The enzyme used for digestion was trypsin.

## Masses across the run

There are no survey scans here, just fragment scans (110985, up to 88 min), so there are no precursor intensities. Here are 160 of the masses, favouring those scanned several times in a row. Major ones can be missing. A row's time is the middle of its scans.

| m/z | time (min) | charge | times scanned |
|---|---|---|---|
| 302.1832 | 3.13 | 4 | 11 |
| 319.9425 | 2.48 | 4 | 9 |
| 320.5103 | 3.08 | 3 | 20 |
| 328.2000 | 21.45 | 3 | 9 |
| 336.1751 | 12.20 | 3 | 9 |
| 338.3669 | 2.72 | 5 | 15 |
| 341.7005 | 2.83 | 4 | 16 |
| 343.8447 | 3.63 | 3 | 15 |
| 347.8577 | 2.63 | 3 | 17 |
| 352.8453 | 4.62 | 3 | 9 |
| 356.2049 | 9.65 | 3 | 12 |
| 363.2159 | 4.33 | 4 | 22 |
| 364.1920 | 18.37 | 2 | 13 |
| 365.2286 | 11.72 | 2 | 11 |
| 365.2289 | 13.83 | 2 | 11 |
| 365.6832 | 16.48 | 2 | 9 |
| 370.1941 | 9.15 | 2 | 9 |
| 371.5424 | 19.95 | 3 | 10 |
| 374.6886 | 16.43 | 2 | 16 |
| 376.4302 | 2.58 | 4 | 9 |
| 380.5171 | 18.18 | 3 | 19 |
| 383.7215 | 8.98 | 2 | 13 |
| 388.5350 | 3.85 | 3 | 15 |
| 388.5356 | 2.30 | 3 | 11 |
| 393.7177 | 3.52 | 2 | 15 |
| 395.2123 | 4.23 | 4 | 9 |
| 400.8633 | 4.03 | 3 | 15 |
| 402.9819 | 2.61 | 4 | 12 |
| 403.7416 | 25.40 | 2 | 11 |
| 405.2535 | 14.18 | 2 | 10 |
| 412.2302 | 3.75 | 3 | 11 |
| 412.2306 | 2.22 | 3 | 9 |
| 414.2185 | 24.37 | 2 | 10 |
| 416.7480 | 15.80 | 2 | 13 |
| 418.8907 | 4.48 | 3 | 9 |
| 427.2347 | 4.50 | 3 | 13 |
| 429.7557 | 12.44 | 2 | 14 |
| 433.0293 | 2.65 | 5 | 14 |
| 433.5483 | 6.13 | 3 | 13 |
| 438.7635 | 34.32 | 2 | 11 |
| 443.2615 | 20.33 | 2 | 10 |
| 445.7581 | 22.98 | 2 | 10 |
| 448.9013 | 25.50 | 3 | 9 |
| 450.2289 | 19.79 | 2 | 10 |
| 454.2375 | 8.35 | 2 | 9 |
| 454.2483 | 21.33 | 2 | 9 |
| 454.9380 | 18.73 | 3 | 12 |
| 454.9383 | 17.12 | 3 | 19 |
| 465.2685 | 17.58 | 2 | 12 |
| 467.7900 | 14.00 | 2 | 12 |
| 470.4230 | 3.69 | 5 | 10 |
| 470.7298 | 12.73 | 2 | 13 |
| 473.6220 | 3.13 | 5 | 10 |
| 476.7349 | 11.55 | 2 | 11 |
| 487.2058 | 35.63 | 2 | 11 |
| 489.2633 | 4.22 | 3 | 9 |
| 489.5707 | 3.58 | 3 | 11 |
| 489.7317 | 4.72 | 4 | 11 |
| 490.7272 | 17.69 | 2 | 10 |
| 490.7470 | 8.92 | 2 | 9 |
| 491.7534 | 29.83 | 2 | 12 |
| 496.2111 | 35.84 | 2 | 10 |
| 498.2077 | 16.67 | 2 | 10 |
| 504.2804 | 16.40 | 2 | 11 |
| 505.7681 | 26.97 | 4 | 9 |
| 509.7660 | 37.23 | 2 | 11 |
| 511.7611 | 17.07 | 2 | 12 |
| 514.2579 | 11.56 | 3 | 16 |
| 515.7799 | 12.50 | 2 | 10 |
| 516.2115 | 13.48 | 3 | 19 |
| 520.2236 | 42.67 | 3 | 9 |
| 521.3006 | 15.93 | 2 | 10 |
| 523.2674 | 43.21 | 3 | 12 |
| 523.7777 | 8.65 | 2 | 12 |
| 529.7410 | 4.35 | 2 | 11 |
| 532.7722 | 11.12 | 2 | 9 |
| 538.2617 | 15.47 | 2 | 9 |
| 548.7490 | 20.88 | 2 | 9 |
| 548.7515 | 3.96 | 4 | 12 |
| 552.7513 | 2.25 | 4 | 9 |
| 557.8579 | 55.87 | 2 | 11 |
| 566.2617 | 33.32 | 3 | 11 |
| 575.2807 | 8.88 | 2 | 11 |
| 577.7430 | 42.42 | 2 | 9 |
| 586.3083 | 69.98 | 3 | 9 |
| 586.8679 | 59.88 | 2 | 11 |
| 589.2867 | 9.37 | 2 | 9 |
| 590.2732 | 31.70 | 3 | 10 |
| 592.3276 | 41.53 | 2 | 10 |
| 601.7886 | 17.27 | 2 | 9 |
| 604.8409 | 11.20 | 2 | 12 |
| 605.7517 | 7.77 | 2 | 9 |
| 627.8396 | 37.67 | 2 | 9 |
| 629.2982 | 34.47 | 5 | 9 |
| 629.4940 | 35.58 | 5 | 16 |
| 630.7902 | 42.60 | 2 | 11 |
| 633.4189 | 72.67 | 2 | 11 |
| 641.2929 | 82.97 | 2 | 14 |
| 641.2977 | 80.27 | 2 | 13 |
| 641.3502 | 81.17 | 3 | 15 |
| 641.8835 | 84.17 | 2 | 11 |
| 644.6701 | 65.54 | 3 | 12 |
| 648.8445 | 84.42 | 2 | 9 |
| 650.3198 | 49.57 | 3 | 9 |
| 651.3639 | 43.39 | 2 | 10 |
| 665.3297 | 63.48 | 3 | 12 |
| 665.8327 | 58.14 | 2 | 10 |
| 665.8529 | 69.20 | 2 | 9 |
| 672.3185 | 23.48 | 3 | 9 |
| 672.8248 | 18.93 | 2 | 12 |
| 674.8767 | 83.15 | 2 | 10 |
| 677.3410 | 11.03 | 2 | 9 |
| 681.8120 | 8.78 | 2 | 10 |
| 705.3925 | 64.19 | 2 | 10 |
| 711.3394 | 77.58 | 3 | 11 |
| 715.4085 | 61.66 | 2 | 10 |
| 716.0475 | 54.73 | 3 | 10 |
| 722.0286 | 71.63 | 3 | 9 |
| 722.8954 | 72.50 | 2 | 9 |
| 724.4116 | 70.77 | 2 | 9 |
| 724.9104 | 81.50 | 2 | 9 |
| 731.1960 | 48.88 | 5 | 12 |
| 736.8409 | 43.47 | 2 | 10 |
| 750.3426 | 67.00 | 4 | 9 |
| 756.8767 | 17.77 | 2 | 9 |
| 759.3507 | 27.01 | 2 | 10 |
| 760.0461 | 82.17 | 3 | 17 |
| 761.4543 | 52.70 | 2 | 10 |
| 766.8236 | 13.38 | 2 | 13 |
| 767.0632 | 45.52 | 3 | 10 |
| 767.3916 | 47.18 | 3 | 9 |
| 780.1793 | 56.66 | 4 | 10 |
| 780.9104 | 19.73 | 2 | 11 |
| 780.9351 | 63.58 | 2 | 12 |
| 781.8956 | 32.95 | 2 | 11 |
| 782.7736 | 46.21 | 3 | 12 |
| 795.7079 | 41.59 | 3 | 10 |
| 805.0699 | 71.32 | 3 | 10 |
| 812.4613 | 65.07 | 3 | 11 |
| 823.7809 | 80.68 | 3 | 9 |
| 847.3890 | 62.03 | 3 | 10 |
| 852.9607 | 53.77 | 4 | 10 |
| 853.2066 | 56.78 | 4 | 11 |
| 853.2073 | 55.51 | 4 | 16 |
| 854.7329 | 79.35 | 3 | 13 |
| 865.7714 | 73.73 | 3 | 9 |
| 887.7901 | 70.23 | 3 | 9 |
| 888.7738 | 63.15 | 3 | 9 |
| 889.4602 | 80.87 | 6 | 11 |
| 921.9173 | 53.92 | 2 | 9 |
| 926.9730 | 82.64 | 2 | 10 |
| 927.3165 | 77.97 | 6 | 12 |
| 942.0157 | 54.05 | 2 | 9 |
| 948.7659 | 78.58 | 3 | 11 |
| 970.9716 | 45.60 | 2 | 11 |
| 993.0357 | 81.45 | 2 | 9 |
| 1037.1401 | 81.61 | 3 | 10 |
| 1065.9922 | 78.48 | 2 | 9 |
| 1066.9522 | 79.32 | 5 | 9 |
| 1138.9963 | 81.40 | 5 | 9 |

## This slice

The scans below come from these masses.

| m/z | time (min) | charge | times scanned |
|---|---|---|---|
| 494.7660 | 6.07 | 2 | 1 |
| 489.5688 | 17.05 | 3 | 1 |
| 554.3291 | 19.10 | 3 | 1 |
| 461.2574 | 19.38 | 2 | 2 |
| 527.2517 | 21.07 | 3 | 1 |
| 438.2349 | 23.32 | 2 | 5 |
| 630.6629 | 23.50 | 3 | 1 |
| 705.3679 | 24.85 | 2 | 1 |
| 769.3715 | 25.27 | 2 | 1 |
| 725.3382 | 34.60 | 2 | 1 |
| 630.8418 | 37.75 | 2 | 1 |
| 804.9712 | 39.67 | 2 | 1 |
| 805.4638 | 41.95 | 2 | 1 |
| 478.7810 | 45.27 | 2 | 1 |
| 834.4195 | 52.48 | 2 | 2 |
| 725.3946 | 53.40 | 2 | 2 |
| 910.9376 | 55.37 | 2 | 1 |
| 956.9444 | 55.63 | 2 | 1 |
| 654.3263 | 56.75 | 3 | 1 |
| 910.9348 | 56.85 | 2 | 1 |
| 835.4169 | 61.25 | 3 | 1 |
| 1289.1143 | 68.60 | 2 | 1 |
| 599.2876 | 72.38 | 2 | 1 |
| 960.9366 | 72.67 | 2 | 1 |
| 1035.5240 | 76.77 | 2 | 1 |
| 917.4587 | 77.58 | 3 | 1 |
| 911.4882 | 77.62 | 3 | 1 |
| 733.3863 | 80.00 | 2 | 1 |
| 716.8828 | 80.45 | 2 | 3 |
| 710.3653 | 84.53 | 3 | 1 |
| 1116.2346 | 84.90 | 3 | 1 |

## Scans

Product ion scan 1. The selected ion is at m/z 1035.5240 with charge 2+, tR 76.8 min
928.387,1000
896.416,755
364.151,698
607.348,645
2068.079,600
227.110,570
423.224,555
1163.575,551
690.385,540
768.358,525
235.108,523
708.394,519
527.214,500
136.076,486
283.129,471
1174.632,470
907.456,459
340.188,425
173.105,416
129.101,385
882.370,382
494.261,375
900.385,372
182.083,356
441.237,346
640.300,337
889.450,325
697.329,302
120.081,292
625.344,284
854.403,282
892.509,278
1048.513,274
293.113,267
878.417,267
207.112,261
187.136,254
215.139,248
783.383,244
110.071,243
Top candidate: AYEYLGAQPGLPEITLATY, high
Ion assignments:
y1	182.08
y2	283.13
y11	1174.63
b2	235.11
b3	364.15
b4	527.21
b5	640.30
b7	768.36
b8	896.42
b11	1163.58
a2	207.11
internal-LPE	340.19
internal-PEIT	441.24
internal-PGLPE	494.26
internal-PGLPEI	607.35
immonium Y	136.08

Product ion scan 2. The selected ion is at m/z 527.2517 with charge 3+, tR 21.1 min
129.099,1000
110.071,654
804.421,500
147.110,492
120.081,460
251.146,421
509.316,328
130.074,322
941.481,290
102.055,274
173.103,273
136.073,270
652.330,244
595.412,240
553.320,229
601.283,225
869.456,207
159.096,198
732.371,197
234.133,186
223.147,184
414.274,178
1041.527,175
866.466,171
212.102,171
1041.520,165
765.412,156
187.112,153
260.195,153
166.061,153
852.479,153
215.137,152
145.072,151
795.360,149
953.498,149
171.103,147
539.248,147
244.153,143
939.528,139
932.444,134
Top candidate: NPSFTTEADFHVSK, low
Ion assignments:
y1	147.11
y6	732.37
y8	932.44
b2	212.10
immonium E	102.06
immonium H	110.07
immonium F	120.08

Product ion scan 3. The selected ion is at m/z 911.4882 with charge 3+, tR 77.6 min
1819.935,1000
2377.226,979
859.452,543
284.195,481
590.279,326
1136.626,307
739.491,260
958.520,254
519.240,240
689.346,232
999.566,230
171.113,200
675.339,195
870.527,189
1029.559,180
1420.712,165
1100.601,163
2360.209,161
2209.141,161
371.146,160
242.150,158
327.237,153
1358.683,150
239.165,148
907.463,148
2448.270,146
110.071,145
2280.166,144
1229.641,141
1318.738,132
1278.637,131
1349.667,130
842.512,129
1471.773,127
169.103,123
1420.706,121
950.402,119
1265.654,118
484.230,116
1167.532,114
Top candidate: IGLAPAGSVSVTHALEEAAVGLVAGGEEK, fairly high
Ion assignments:
y5	519.24
y6	590.28
y7	689.35
y9	859.45
y10	958.52
y11	1029.56
y12	1100.60
y13	1229.64
y14	1358.68
y15	1471.77
b2	171.11
b3	284.20
y25-H2O	2360.21
internal-GLA	242.15
immonium H	110.07

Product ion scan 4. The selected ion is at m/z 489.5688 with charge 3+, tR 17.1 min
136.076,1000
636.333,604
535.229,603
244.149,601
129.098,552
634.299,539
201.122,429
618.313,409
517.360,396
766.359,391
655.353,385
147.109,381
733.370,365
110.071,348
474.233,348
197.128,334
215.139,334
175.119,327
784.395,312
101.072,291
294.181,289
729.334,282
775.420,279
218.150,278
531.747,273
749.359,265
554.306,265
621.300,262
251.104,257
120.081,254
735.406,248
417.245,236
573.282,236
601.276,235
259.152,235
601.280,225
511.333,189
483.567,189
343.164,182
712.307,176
Top candidate: QLYDYETHLER, high
Ion assignments:
y1	175.12
y3	417.25
y4	554.31
y5	655.35
y6	784.40
y7 2+	474.23
y8 2+	531.75
a1	101.07
parent-H2O 3+	483.57
immonium H	110.07
immonium Y	136.08

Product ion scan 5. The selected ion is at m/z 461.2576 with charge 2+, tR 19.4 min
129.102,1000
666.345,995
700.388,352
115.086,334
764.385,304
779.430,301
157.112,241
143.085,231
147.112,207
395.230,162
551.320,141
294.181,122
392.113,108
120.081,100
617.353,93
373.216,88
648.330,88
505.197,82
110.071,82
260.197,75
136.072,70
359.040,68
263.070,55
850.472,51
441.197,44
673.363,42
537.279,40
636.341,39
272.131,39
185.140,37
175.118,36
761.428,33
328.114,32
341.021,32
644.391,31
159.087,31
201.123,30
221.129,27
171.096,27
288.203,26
Top candidate: AAIN[Deamidated]GVTFK, high
Ion assignments:
y1	147.11
y2	294.18
y3	395.23
y5	551.32
y6	666.35
y7	779.43
y8	850.47
y1-H2O	129.10
y6-H2O	648.33
a2	115.09
internal-VT	201.12
immonium F	120.08

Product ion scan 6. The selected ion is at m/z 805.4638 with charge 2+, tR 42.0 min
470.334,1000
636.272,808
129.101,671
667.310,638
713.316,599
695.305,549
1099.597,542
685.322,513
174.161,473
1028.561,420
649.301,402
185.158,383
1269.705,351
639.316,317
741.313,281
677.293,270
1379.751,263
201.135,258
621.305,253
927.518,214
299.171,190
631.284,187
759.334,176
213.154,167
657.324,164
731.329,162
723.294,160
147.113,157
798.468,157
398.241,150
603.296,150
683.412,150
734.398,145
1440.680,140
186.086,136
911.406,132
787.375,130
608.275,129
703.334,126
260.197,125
Top candidate: LVQGLATENN[Deamidated]VPLIK, low; else LVQGLATEN[Deamidated]NVPLIK, low
Same sequence; the site is what is uncertain.
Ion assignments under the best match:
y1	147.11
y2	260.20
y4	470.33
y7	798.47
y8	927.52
y9	1028.56
y10	1099.60
y12	1269.71
b4	398.24
b7	683.41
y1-H2O	129.10
y13-H2O	1379.75
internal-QGL	299.17

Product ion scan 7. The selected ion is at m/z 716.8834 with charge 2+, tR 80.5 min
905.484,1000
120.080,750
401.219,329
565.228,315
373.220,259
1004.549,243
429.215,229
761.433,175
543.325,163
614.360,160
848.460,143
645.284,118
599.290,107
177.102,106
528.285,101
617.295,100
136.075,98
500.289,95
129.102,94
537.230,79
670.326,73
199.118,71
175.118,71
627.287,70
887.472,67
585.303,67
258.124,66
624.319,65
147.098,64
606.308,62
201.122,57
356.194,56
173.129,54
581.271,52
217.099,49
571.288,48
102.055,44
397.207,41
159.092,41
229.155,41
Top candidate: [Gln->pyro-Glu]-QLGFVGSFAGLPTR, high
Ion assignments:
y1	175.12
y3	373.22
y5	543.33
y6	614.36
y7	761.43
y8	848.46
y9	905.48
y10	1004.55
b4	429.22
b5	528.29
b6	585.30
y3-NH3	356.19
y9-H2O	887.47
a4	401.22
a5	500.29
immonium F	120.08

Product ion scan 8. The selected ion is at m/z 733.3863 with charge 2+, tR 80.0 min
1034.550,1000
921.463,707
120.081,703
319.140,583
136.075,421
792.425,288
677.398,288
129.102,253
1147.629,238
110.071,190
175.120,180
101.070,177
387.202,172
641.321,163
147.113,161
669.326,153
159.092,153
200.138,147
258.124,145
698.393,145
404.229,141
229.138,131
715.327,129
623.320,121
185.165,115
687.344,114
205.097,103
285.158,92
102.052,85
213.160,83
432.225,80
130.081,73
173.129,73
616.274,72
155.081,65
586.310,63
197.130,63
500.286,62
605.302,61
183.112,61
Top candidate: FGNILEDFEILR, high
Ion assignments:
y1	175.12
y5	677.40
y6	792.43
y7	921.46
y8	1034.55
y9	1147.63
b2	205.10
b3	319.14
b4	432.23
a4	404.23
internal-GNI	285.16
immonium F	120.08

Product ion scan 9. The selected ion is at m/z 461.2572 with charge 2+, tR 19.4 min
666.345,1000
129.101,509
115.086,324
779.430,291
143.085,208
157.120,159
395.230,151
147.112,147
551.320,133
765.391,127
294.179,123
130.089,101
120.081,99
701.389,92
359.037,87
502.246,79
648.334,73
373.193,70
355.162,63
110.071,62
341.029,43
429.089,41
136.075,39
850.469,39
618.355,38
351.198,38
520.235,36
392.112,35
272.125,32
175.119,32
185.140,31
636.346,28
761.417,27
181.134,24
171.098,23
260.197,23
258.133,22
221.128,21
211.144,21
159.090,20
Same precursor as scan 5 and at about the same time. Shared peaks include scan 5's y1, y2, y3, y5, y6, y7 and y8.
Top candidate: AAIN[Deamidated]GVTFK, high
Ion assignments:
y1	147.11
y2	294.18
y3	395.23
y5	551.32
y6	666.35
y7	779.43
y8	850.47
y1-H2O	129.10
y1-NH3	130.09
y6-H2O	648.33
y7-H2O	761.42
a2	115.09
internal-N[Deamidated]GV	272.13
immonium F	120.08

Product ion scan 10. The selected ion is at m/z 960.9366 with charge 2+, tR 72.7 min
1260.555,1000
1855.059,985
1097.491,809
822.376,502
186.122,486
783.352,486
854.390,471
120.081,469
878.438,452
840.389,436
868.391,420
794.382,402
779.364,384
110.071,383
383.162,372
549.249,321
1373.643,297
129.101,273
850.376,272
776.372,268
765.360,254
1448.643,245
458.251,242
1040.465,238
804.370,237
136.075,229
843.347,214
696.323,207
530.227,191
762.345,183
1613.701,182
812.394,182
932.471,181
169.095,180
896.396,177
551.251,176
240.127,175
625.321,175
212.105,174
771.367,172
Top candidate: EGVDFIYGWASFTEDGK, high
Ion assignments:
y5	549.25
y6	696.32
y7	783.35
y8	854.39
y9	1040.47
y10	1097.49
y11	1260.56
y12	1373.64
y1-H2O	129.10
y2-H2O	186.12
b4-H2O	383.16
b5-H2O	530.23
immonium F	120.08
immonium Y	136.08

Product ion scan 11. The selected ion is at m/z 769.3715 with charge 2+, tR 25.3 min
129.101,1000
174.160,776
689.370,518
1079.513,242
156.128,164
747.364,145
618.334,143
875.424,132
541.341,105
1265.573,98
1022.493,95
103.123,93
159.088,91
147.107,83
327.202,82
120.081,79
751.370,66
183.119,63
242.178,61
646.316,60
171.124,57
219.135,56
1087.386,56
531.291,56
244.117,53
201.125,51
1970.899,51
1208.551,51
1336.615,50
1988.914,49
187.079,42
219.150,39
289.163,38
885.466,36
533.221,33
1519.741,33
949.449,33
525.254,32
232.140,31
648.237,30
Top candidate: LSAGEGFQTDLENR as its M+1 isotope, high
Ion assignments:
y2	289.16
y4	531.29
y5	646.32
y6	747.36
y7	875.42
y8	1022.49
y9	1079.51
y10	1208.55
y11	1265.57
y12	1336.62
b2	201.13
immonium F	120.08

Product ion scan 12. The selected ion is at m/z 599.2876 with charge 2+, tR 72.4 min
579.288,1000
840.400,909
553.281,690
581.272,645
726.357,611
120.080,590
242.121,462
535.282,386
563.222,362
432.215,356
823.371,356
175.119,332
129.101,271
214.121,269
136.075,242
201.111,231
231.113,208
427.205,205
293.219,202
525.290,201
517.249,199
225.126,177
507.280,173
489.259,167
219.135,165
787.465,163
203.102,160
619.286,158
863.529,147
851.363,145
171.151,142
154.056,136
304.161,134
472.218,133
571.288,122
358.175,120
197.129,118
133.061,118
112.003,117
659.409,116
Top candidate: [Gln->pyro-Glu]-QFVNFFQER, high
Ion assignments:
y1	175.12
y2	304.16
y3	432.22
y4	579.29
y5	726.36
y6	840.40
b3	358.18
b4	472.22
b5	619.29
y6-NH3	823.37
a2	231.11
immonium F	120.08

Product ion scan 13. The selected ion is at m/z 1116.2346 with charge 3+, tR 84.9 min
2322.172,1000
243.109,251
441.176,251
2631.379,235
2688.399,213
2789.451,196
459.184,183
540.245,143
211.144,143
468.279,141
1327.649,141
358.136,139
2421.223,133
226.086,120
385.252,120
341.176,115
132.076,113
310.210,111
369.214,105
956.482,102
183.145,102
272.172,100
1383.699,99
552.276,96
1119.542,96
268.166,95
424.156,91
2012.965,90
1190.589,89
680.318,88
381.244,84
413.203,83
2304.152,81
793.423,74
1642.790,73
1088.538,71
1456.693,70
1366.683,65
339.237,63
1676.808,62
Top candidate: NQDTVTGPLVPLVAIDAWEHAYYLQYQNK, high
Ion assignments:
y4	552.28
y6	793.42
y7	956.48
y8	1119.54
y9	1190.59
y10	1327.65
y11	1456.69
y12	1642.79
y16	2012.97
y19	2322.17
y20	2421.22
y22	2631.38
y23	2688.40
y24	2789.45
b2	243.11
b3	358.14
b4	459.18
y19-H2O	2304.15
b2-NH3	226.09
b4-H2O	441.18
b5-H2O	540.25
internal-PL	211.14
internal-GPL	268.17
internal-TGPL	369.21

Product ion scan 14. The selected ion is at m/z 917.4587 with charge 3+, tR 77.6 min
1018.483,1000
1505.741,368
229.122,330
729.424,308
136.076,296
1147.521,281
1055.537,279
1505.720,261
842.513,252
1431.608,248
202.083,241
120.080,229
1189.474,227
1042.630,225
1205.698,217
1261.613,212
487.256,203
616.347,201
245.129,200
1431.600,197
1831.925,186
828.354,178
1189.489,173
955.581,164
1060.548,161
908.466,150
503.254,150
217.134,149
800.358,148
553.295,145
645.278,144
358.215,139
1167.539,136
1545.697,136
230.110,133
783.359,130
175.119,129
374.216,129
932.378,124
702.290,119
Top candidate: HFSSDQTEQELELYSLLIIEQAR as its M+1 isotope, high
Ion assignments:
y1	175.12
y3	374.22
y4	503.25
y5	616.35
y6	729.42
y7	842.51
y8	955.58
y9	1042.63
y10	1205.70
b6	702.29
b8	932.38
b10	1189.47
b12	1431.60
immonium F	120.08
immonium Y	136.08

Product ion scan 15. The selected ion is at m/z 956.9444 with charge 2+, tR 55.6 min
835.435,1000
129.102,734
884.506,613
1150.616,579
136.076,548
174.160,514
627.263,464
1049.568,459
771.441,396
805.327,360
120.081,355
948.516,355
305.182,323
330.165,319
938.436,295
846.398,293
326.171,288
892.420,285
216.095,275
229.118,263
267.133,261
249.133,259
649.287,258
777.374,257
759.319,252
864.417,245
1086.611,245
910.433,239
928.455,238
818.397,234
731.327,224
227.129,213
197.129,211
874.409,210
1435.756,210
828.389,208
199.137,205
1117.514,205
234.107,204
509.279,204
Top candidate: ITEFPEEGVDPSTYLNT as its M+1 isotope, fairly high
Ion assignments:
y2	234.11
y8	910.43
b7	846.40
b10	1117.51
y2-H2O	216.10
y3-NH3	330.17
y7-H2O	777.37
y8-H2O	892.42
b2-H2O	197.13
b3-H2O	326.17
b7-H2O	828.39
a7	818.40
internal-PEEGVD	627.26
immonium F	120.08
immonium Y	136.08

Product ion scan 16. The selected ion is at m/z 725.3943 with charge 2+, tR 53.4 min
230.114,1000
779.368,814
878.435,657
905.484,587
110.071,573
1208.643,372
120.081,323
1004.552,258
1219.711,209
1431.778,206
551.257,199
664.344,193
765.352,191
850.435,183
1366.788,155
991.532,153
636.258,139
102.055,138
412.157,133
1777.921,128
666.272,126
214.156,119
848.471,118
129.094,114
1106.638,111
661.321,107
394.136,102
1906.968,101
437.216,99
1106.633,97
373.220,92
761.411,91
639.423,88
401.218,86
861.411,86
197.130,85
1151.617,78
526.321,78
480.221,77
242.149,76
Against scan 7, this peptide measures about 17.02 Da heavier. Recurring here: that scan's y3, y8, y9 and y10.
Top candidate: QLGFVGSFAGLPTR, fairly high
Ion assignments:
y3	373.22
y8	848.47
y9	905.48
y10	1004.55
y11	1151.62
y12	1208.64
b2	242.15
a2	214.16
immonium F	120.08

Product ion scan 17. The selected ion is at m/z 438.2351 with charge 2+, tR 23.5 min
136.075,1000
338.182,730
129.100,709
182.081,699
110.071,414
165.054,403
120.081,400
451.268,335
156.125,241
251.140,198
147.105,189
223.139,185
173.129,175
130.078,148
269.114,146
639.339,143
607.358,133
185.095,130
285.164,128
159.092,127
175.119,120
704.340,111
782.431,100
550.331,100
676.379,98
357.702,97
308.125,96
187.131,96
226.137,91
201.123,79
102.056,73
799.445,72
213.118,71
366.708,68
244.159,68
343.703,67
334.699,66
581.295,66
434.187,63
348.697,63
Top candidate: SIHIVGSY, high
Ion assignments:
y1	182.08
y2	269.11
b2	201.12
b3	338.18
b4	451.27
b4 2+	226.14
b5	550.33
b6	607.36
y3-H2O	308.13
b7-H2O	676.38
a2	173.13
immonium H	110.07
immonium Y	136.08

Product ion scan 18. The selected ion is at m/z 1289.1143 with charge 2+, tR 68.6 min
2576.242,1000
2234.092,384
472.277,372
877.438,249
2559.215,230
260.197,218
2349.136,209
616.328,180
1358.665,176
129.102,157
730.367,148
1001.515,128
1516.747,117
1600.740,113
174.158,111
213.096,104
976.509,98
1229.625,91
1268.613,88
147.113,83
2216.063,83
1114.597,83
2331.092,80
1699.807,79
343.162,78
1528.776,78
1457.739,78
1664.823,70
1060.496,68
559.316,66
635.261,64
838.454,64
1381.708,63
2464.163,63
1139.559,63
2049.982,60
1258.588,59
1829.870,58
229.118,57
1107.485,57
Top candidate: no peptide assigned

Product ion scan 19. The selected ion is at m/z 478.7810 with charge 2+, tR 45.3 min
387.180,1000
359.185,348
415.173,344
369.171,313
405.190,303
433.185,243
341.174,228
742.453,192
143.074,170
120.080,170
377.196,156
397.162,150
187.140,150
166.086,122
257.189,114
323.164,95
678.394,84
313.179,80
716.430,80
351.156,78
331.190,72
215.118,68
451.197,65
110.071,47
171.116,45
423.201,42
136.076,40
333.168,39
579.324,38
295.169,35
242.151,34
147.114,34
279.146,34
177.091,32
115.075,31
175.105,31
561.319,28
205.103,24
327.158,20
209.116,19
Top candidate: LGAIHSVIF, medium
Ion assignments:
y1	166.09
b2	171.12
b3	242.15
b6	579.32
b7	678.39
b6-H2O	561.32
immonium H	110.07
immonium F	120.08

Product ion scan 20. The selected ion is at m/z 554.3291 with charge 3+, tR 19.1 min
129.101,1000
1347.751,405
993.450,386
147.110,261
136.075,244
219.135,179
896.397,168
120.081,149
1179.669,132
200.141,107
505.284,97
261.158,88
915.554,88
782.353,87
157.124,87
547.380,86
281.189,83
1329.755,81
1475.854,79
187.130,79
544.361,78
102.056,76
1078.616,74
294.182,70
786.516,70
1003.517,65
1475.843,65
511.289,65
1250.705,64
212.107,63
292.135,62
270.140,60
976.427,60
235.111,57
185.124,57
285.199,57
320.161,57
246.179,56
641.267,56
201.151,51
Top candidate: LAKPATYEEIKAVVK as its M+1 isotope, high
Ion assignments:
y1	147.11
y2	246.18
y7	786.52
y8	915.55
y9	1078.62
y10	1179.67
y11	1250.71
y12	1347.75
y13	1475.84
b9	1003.52
y1-H2O	129.10
y12-H2O	1329.76
immonium E	102.06
immonium Y	136.08

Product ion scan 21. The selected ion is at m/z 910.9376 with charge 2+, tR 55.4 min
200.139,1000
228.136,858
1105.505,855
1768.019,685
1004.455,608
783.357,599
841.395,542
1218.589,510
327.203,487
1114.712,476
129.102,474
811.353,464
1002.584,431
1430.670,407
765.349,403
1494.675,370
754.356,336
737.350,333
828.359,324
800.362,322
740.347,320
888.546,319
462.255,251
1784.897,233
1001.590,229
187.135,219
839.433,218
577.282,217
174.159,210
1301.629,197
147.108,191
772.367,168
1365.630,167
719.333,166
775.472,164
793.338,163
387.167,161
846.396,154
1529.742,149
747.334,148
Top candidate: NLVEM[Oxidation]LTYTYDSVEK, high
Ion assignments:
y4	462.26
y5	577.28
y6	740.35
y7	841.40
y8	1004.46
y9	1105.51
y10	1218.59
y11	1365.63
y12	1494.68
b2	228.14
b3	327.20
y1-H2O	129.10
y11-CH4SO	1301.63
y12-CH4SO	1430.67
y13-CH4SO	1529.74
a2	200.14

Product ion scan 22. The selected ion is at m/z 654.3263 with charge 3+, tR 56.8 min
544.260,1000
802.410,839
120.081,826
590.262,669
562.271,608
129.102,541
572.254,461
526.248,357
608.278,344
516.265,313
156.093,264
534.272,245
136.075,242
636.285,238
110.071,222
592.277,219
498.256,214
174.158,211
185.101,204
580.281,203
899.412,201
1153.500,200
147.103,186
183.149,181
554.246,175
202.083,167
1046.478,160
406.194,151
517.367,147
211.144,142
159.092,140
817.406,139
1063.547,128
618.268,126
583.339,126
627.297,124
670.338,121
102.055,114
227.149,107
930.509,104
Top candidate: NDPSKEDLFLPIWN[Deamidated]GSK, medium
Ion assignments:
y4	406.19
y5	592.28
y7	802.41
b8	899.41
b9	1046.48
b10 2+	580.28
y1-H2O	129.10
a2	202.08
internal-PSKEDL	670.34
immonium E	102.06
immonium F	120.08
immonium W	159.09

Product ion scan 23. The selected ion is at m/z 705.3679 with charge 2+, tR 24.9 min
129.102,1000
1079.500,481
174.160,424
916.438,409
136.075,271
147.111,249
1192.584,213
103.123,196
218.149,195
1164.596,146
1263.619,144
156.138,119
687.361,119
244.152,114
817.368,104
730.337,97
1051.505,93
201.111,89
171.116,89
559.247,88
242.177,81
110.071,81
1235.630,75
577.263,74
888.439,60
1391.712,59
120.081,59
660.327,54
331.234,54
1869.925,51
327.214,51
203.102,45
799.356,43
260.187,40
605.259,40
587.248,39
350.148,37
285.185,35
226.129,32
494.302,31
Top candidate: [Acetyl]-SLSREDSVYLAK, high
Ion assignments:
y1	147.11
y2	218.15
y3	331.23
y4	494.30
b6	730.34
b7	817.37
b8	916.44
b9	1079.50
b10	1192.58
b11	1263.62
y1-H2O	129.10
b7-H2O	799.36
a8	888.44
a9	1051.51
a10	1164.60
a11	1235.63
immonium Y	136.08

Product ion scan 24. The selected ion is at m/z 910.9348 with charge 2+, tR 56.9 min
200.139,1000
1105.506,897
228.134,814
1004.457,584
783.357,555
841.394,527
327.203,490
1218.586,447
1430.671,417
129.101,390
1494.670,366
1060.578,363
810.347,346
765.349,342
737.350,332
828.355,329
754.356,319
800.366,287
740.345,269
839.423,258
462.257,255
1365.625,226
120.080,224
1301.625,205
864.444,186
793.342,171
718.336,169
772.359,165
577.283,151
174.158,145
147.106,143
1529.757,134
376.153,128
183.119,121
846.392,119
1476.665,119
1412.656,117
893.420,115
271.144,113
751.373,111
Same precursor as scan 21. Recurring here: scan 21's y5, y6, y7, y8, y9, y10, y11 and y12.
Top candidate: NLVEM[Oxidation]LTYTYDSVEK, high
Ion assignments:
y4	462.26
y5	577.28
y6	740.35
y7	841.39
y8	1004.46
y9	1105.51
y10	1218.59
y11	1365.63
y12	1494.67
b2	228.13
b3	327.20
y1-H2O	129.10
y11-CH4SO	1301.63
y12-CH4SO	1430.67
y12-H2O	1476.67
a2	200.14
internal-VEM[Oxidation]	376.15

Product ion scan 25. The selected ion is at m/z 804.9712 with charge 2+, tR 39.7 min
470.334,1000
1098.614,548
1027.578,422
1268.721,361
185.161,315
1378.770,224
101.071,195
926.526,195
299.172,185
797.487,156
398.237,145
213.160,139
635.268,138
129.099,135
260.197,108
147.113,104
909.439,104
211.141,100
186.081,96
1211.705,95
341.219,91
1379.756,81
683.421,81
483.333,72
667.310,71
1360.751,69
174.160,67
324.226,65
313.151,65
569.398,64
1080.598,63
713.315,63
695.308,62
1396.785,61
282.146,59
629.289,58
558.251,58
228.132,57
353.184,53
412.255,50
Top candidate: LVQGLATENNVPLIK, high
Ion assignments:
y1	147.11
y2	260.20
y4	470.33
y5	569.40
y7	797.49
y8	926.53
y9	1027.58
y10	1098.61
y11	1211.71
y12	1268.72
y13	1396.79
b2	213.16
b3	341.22
b4	398.24
y10-H2O	1080.60
y13-H2O	1378.77
y13-NH3	1379.76
internal-VQ	228.13
internal-QGL	299.17
internal-PLI	324.23
immonium Q	101.07

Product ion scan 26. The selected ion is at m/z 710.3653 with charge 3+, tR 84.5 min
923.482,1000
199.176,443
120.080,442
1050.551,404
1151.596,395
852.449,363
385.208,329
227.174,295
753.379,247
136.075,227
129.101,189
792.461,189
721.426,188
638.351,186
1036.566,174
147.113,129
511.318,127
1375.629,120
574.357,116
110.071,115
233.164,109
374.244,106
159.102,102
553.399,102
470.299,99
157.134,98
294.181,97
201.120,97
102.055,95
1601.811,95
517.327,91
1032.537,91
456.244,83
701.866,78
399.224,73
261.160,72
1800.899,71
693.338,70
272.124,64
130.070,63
Top candidate: LIFIN[Deamidated]GSM[Oxidation]SVEEAFNTLVK, fairly high
Ion assignments:
y1	147.11
y5	574.36
y6	721.43
y7	792.46
y9	1050.55
b2	227.17
b3	374.24
y1-H2O	129.10
y9-H2O	1032.54
immonium E	102.06
immonium F	120.08

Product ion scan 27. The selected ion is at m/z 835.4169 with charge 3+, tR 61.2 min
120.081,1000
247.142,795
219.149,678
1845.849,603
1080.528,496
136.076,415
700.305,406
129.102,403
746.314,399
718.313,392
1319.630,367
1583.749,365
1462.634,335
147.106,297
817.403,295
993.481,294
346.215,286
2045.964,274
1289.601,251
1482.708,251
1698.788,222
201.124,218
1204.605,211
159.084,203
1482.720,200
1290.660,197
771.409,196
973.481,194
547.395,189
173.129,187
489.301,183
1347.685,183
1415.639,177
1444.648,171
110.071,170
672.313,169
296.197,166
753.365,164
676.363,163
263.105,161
Top candidate: no reliable match

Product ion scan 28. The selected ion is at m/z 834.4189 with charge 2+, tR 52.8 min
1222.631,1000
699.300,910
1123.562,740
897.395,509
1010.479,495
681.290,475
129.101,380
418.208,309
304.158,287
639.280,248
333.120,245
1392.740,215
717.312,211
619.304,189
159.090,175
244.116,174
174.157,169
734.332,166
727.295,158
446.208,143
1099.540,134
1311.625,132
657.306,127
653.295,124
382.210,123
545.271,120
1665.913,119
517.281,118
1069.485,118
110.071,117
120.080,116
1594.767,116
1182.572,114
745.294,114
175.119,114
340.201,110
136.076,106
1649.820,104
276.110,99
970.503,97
Top candidate: GAM[Oxidation]GIVLIYDVTDER, high
Ion assignments:
y1	175.12
y2	304.16
y5	619.30
y6	734.33
y7	897.40
y8	1010.48
y9	1123.56
y10	1222.63
y12	1392.74
b4	333.12
b5	446.21
b6	545.27
y6-NH3	717.31
b5-CH4SO	382.21
a5	418.21
a6	517.28
immonium Y	136.08

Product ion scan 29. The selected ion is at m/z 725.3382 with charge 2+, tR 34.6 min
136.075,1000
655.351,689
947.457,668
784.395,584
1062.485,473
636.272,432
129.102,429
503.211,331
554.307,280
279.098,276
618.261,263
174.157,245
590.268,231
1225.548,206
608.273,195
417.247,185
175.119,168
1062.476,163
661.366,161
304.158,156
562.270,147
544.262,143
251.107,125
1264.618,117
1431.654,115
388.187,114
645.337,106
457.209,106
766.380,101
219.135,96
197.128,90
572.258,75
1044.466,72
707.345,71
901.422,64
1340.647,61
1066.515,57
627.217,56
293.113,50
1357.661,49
Compared with scan 4, the neutral mass is about 17.02 Da lighter. Shared peaks include scan 4's y1, y3, y4, y5 and y6.
Top candidate: [Gln->pyro-Glu]-QLYDYETHLER, high
Ion assignments:
y1	175.12
y2	304.16
y3	417.25
y4	554.31
y5	655.35
y6	784.40
y7	947.46
y8	1062.49
y9	1225.55
b3	388.19
b4	503.21
y6-H2O	766.38
y8-H2O	1044.47
a2	197.13
internal-YD	279.10
internal-YE	293.11
immonium Y	136.08

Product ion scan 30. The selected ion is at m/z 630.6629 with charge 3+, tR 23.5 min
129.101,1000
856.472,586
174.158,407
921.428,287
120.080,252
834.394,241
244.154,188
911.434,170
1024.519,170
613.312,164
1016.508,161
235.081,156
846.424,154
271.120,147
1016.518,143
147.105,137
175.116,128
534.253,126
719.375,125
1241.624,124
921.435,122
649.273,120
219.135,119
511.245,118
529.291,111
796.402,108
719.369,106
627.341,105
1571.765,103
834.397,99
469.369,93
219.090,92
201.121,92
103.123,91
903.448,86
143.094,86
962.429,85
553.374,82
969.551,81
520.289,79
Top candidate: none found

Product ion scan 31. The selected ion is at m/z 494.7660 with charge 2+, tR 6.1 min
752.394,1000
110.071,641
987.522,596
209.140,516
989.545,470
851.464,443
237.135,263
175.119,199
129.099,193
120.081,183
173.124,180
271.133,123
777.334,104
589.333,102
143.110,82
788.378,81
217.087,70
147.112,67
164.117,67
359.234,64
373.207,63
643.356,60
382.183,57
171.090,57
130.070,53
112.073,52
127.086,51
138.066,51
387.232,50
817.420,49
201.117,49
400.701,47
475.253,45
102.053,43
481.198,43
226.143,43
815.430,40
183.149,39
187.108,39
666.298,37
Top candidate: HVYTEALR, high
Ion assignments:
y1	175.12
y5	589.33
y6	752.39
y7	851.46
b2	237.14
a2	209.14
immonium H	110.07

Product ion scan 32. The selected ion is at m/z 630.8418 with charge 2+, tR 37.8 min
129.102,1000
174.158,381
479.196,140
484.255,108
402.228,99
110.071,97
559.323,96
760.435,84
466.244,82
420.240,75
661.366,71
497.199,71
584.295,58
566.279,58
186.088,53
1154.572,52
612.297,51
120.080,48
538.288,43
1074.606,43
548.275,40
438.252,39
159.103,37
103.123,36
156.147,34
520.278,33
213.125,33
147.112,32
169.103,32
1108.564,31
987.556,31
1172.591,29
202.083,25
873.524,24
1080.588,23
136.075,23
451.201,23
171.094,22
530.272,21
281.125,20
Top candidate: NASNIVWQSLK as its M+1 isotope, fairly high
Ion assignments:
y1	147.11
y5	661.37
y6	760.44
y7	873.52
y8	987.56
y9	1074.61
b2	186.09
y1-H2O	129.10

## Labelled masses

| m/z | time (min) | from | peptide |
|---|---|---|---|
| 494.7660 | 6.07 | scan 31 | HVYTEALR |
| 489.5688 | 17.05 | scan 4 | QLYDYETHLER |
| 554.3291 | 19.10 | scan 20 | LAKPATYEEIKAVVK as its M+1 isotope |
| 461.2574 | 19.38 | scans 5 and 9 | AAIN[Deamidated]GVTFK |
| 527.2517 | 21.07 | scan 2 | NPSFTTEADFHVSK (uncertain) |
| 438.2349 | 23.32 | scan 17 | SIHIVGSY |
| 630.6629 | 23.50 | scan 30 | no label |
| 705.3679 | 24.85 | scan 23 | [Acetyl]-SLSREDSVYLAK |
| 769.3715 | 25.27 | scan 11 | LSAGEGFQTDLENR as its M+1 isotope |
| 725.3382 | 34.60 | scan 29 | [Gln->pyro-Glu]-QLYDYETHLER |
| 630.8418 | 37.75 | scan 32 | NASNIVWQSLK as its M+1 isotope |
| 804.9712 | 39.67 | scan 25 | LVQGLATENNVPLIK |
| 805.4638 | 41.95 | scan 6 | LVQGLATENN[Deamidated]VPLIK (site uncertain) |
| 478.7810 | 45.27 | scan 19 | LGAIHSVIF (uncertain) |
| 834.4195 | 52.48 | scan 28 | GAM[Oxidation]GIVLIYDVTDER |
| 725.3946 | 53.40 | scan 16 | QLGFVGSFAGLPTR |
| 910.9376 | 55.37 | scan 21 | NLVEM[Oxidation]LTYTYDSVEK |
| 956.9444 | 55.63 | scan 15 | ITEFPEEGVDPSTYLNT as its M+1 isotope |
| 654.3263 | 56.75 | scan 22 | NDPSKEDLFLPIWN[Deamidated]GSK (uncertain) |
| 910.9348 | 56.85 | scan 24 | NLVEM[Oxidation]LTYTYDSVEK |
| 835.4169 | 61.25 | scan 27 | no label |
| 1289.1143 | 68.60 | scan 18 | no label |
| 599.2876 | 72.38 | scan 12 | [Gln->pyro-Glu]-QFVNFFQER |
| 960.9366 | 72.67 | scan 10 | EGVDFIYGWASFTEDGK |
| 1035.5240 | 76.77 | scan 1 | AYEYLGAQPGLPEITLATY |
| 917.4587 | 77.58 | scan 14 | HFSSDQTEQELELYSLLIIEQAR as its M+1 isotope |
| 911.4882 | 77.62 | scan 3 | IGLAPAGSVSVTHALEEAAVGLVAGGEEK |
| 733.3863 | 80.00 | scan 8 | FGNILEDFEILR |
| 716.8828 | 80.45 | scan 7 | [Gln->pyro-Glu]-QLGFVGSFAGLPTR |
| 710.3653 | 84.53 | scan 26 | LIFIN[Deamidated]GSM[Oxidation]SVEEAFNTLVK |
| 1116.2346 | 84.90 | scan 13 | NQDTVTGPLVPLVAIDAWEHAYYLQYQNK |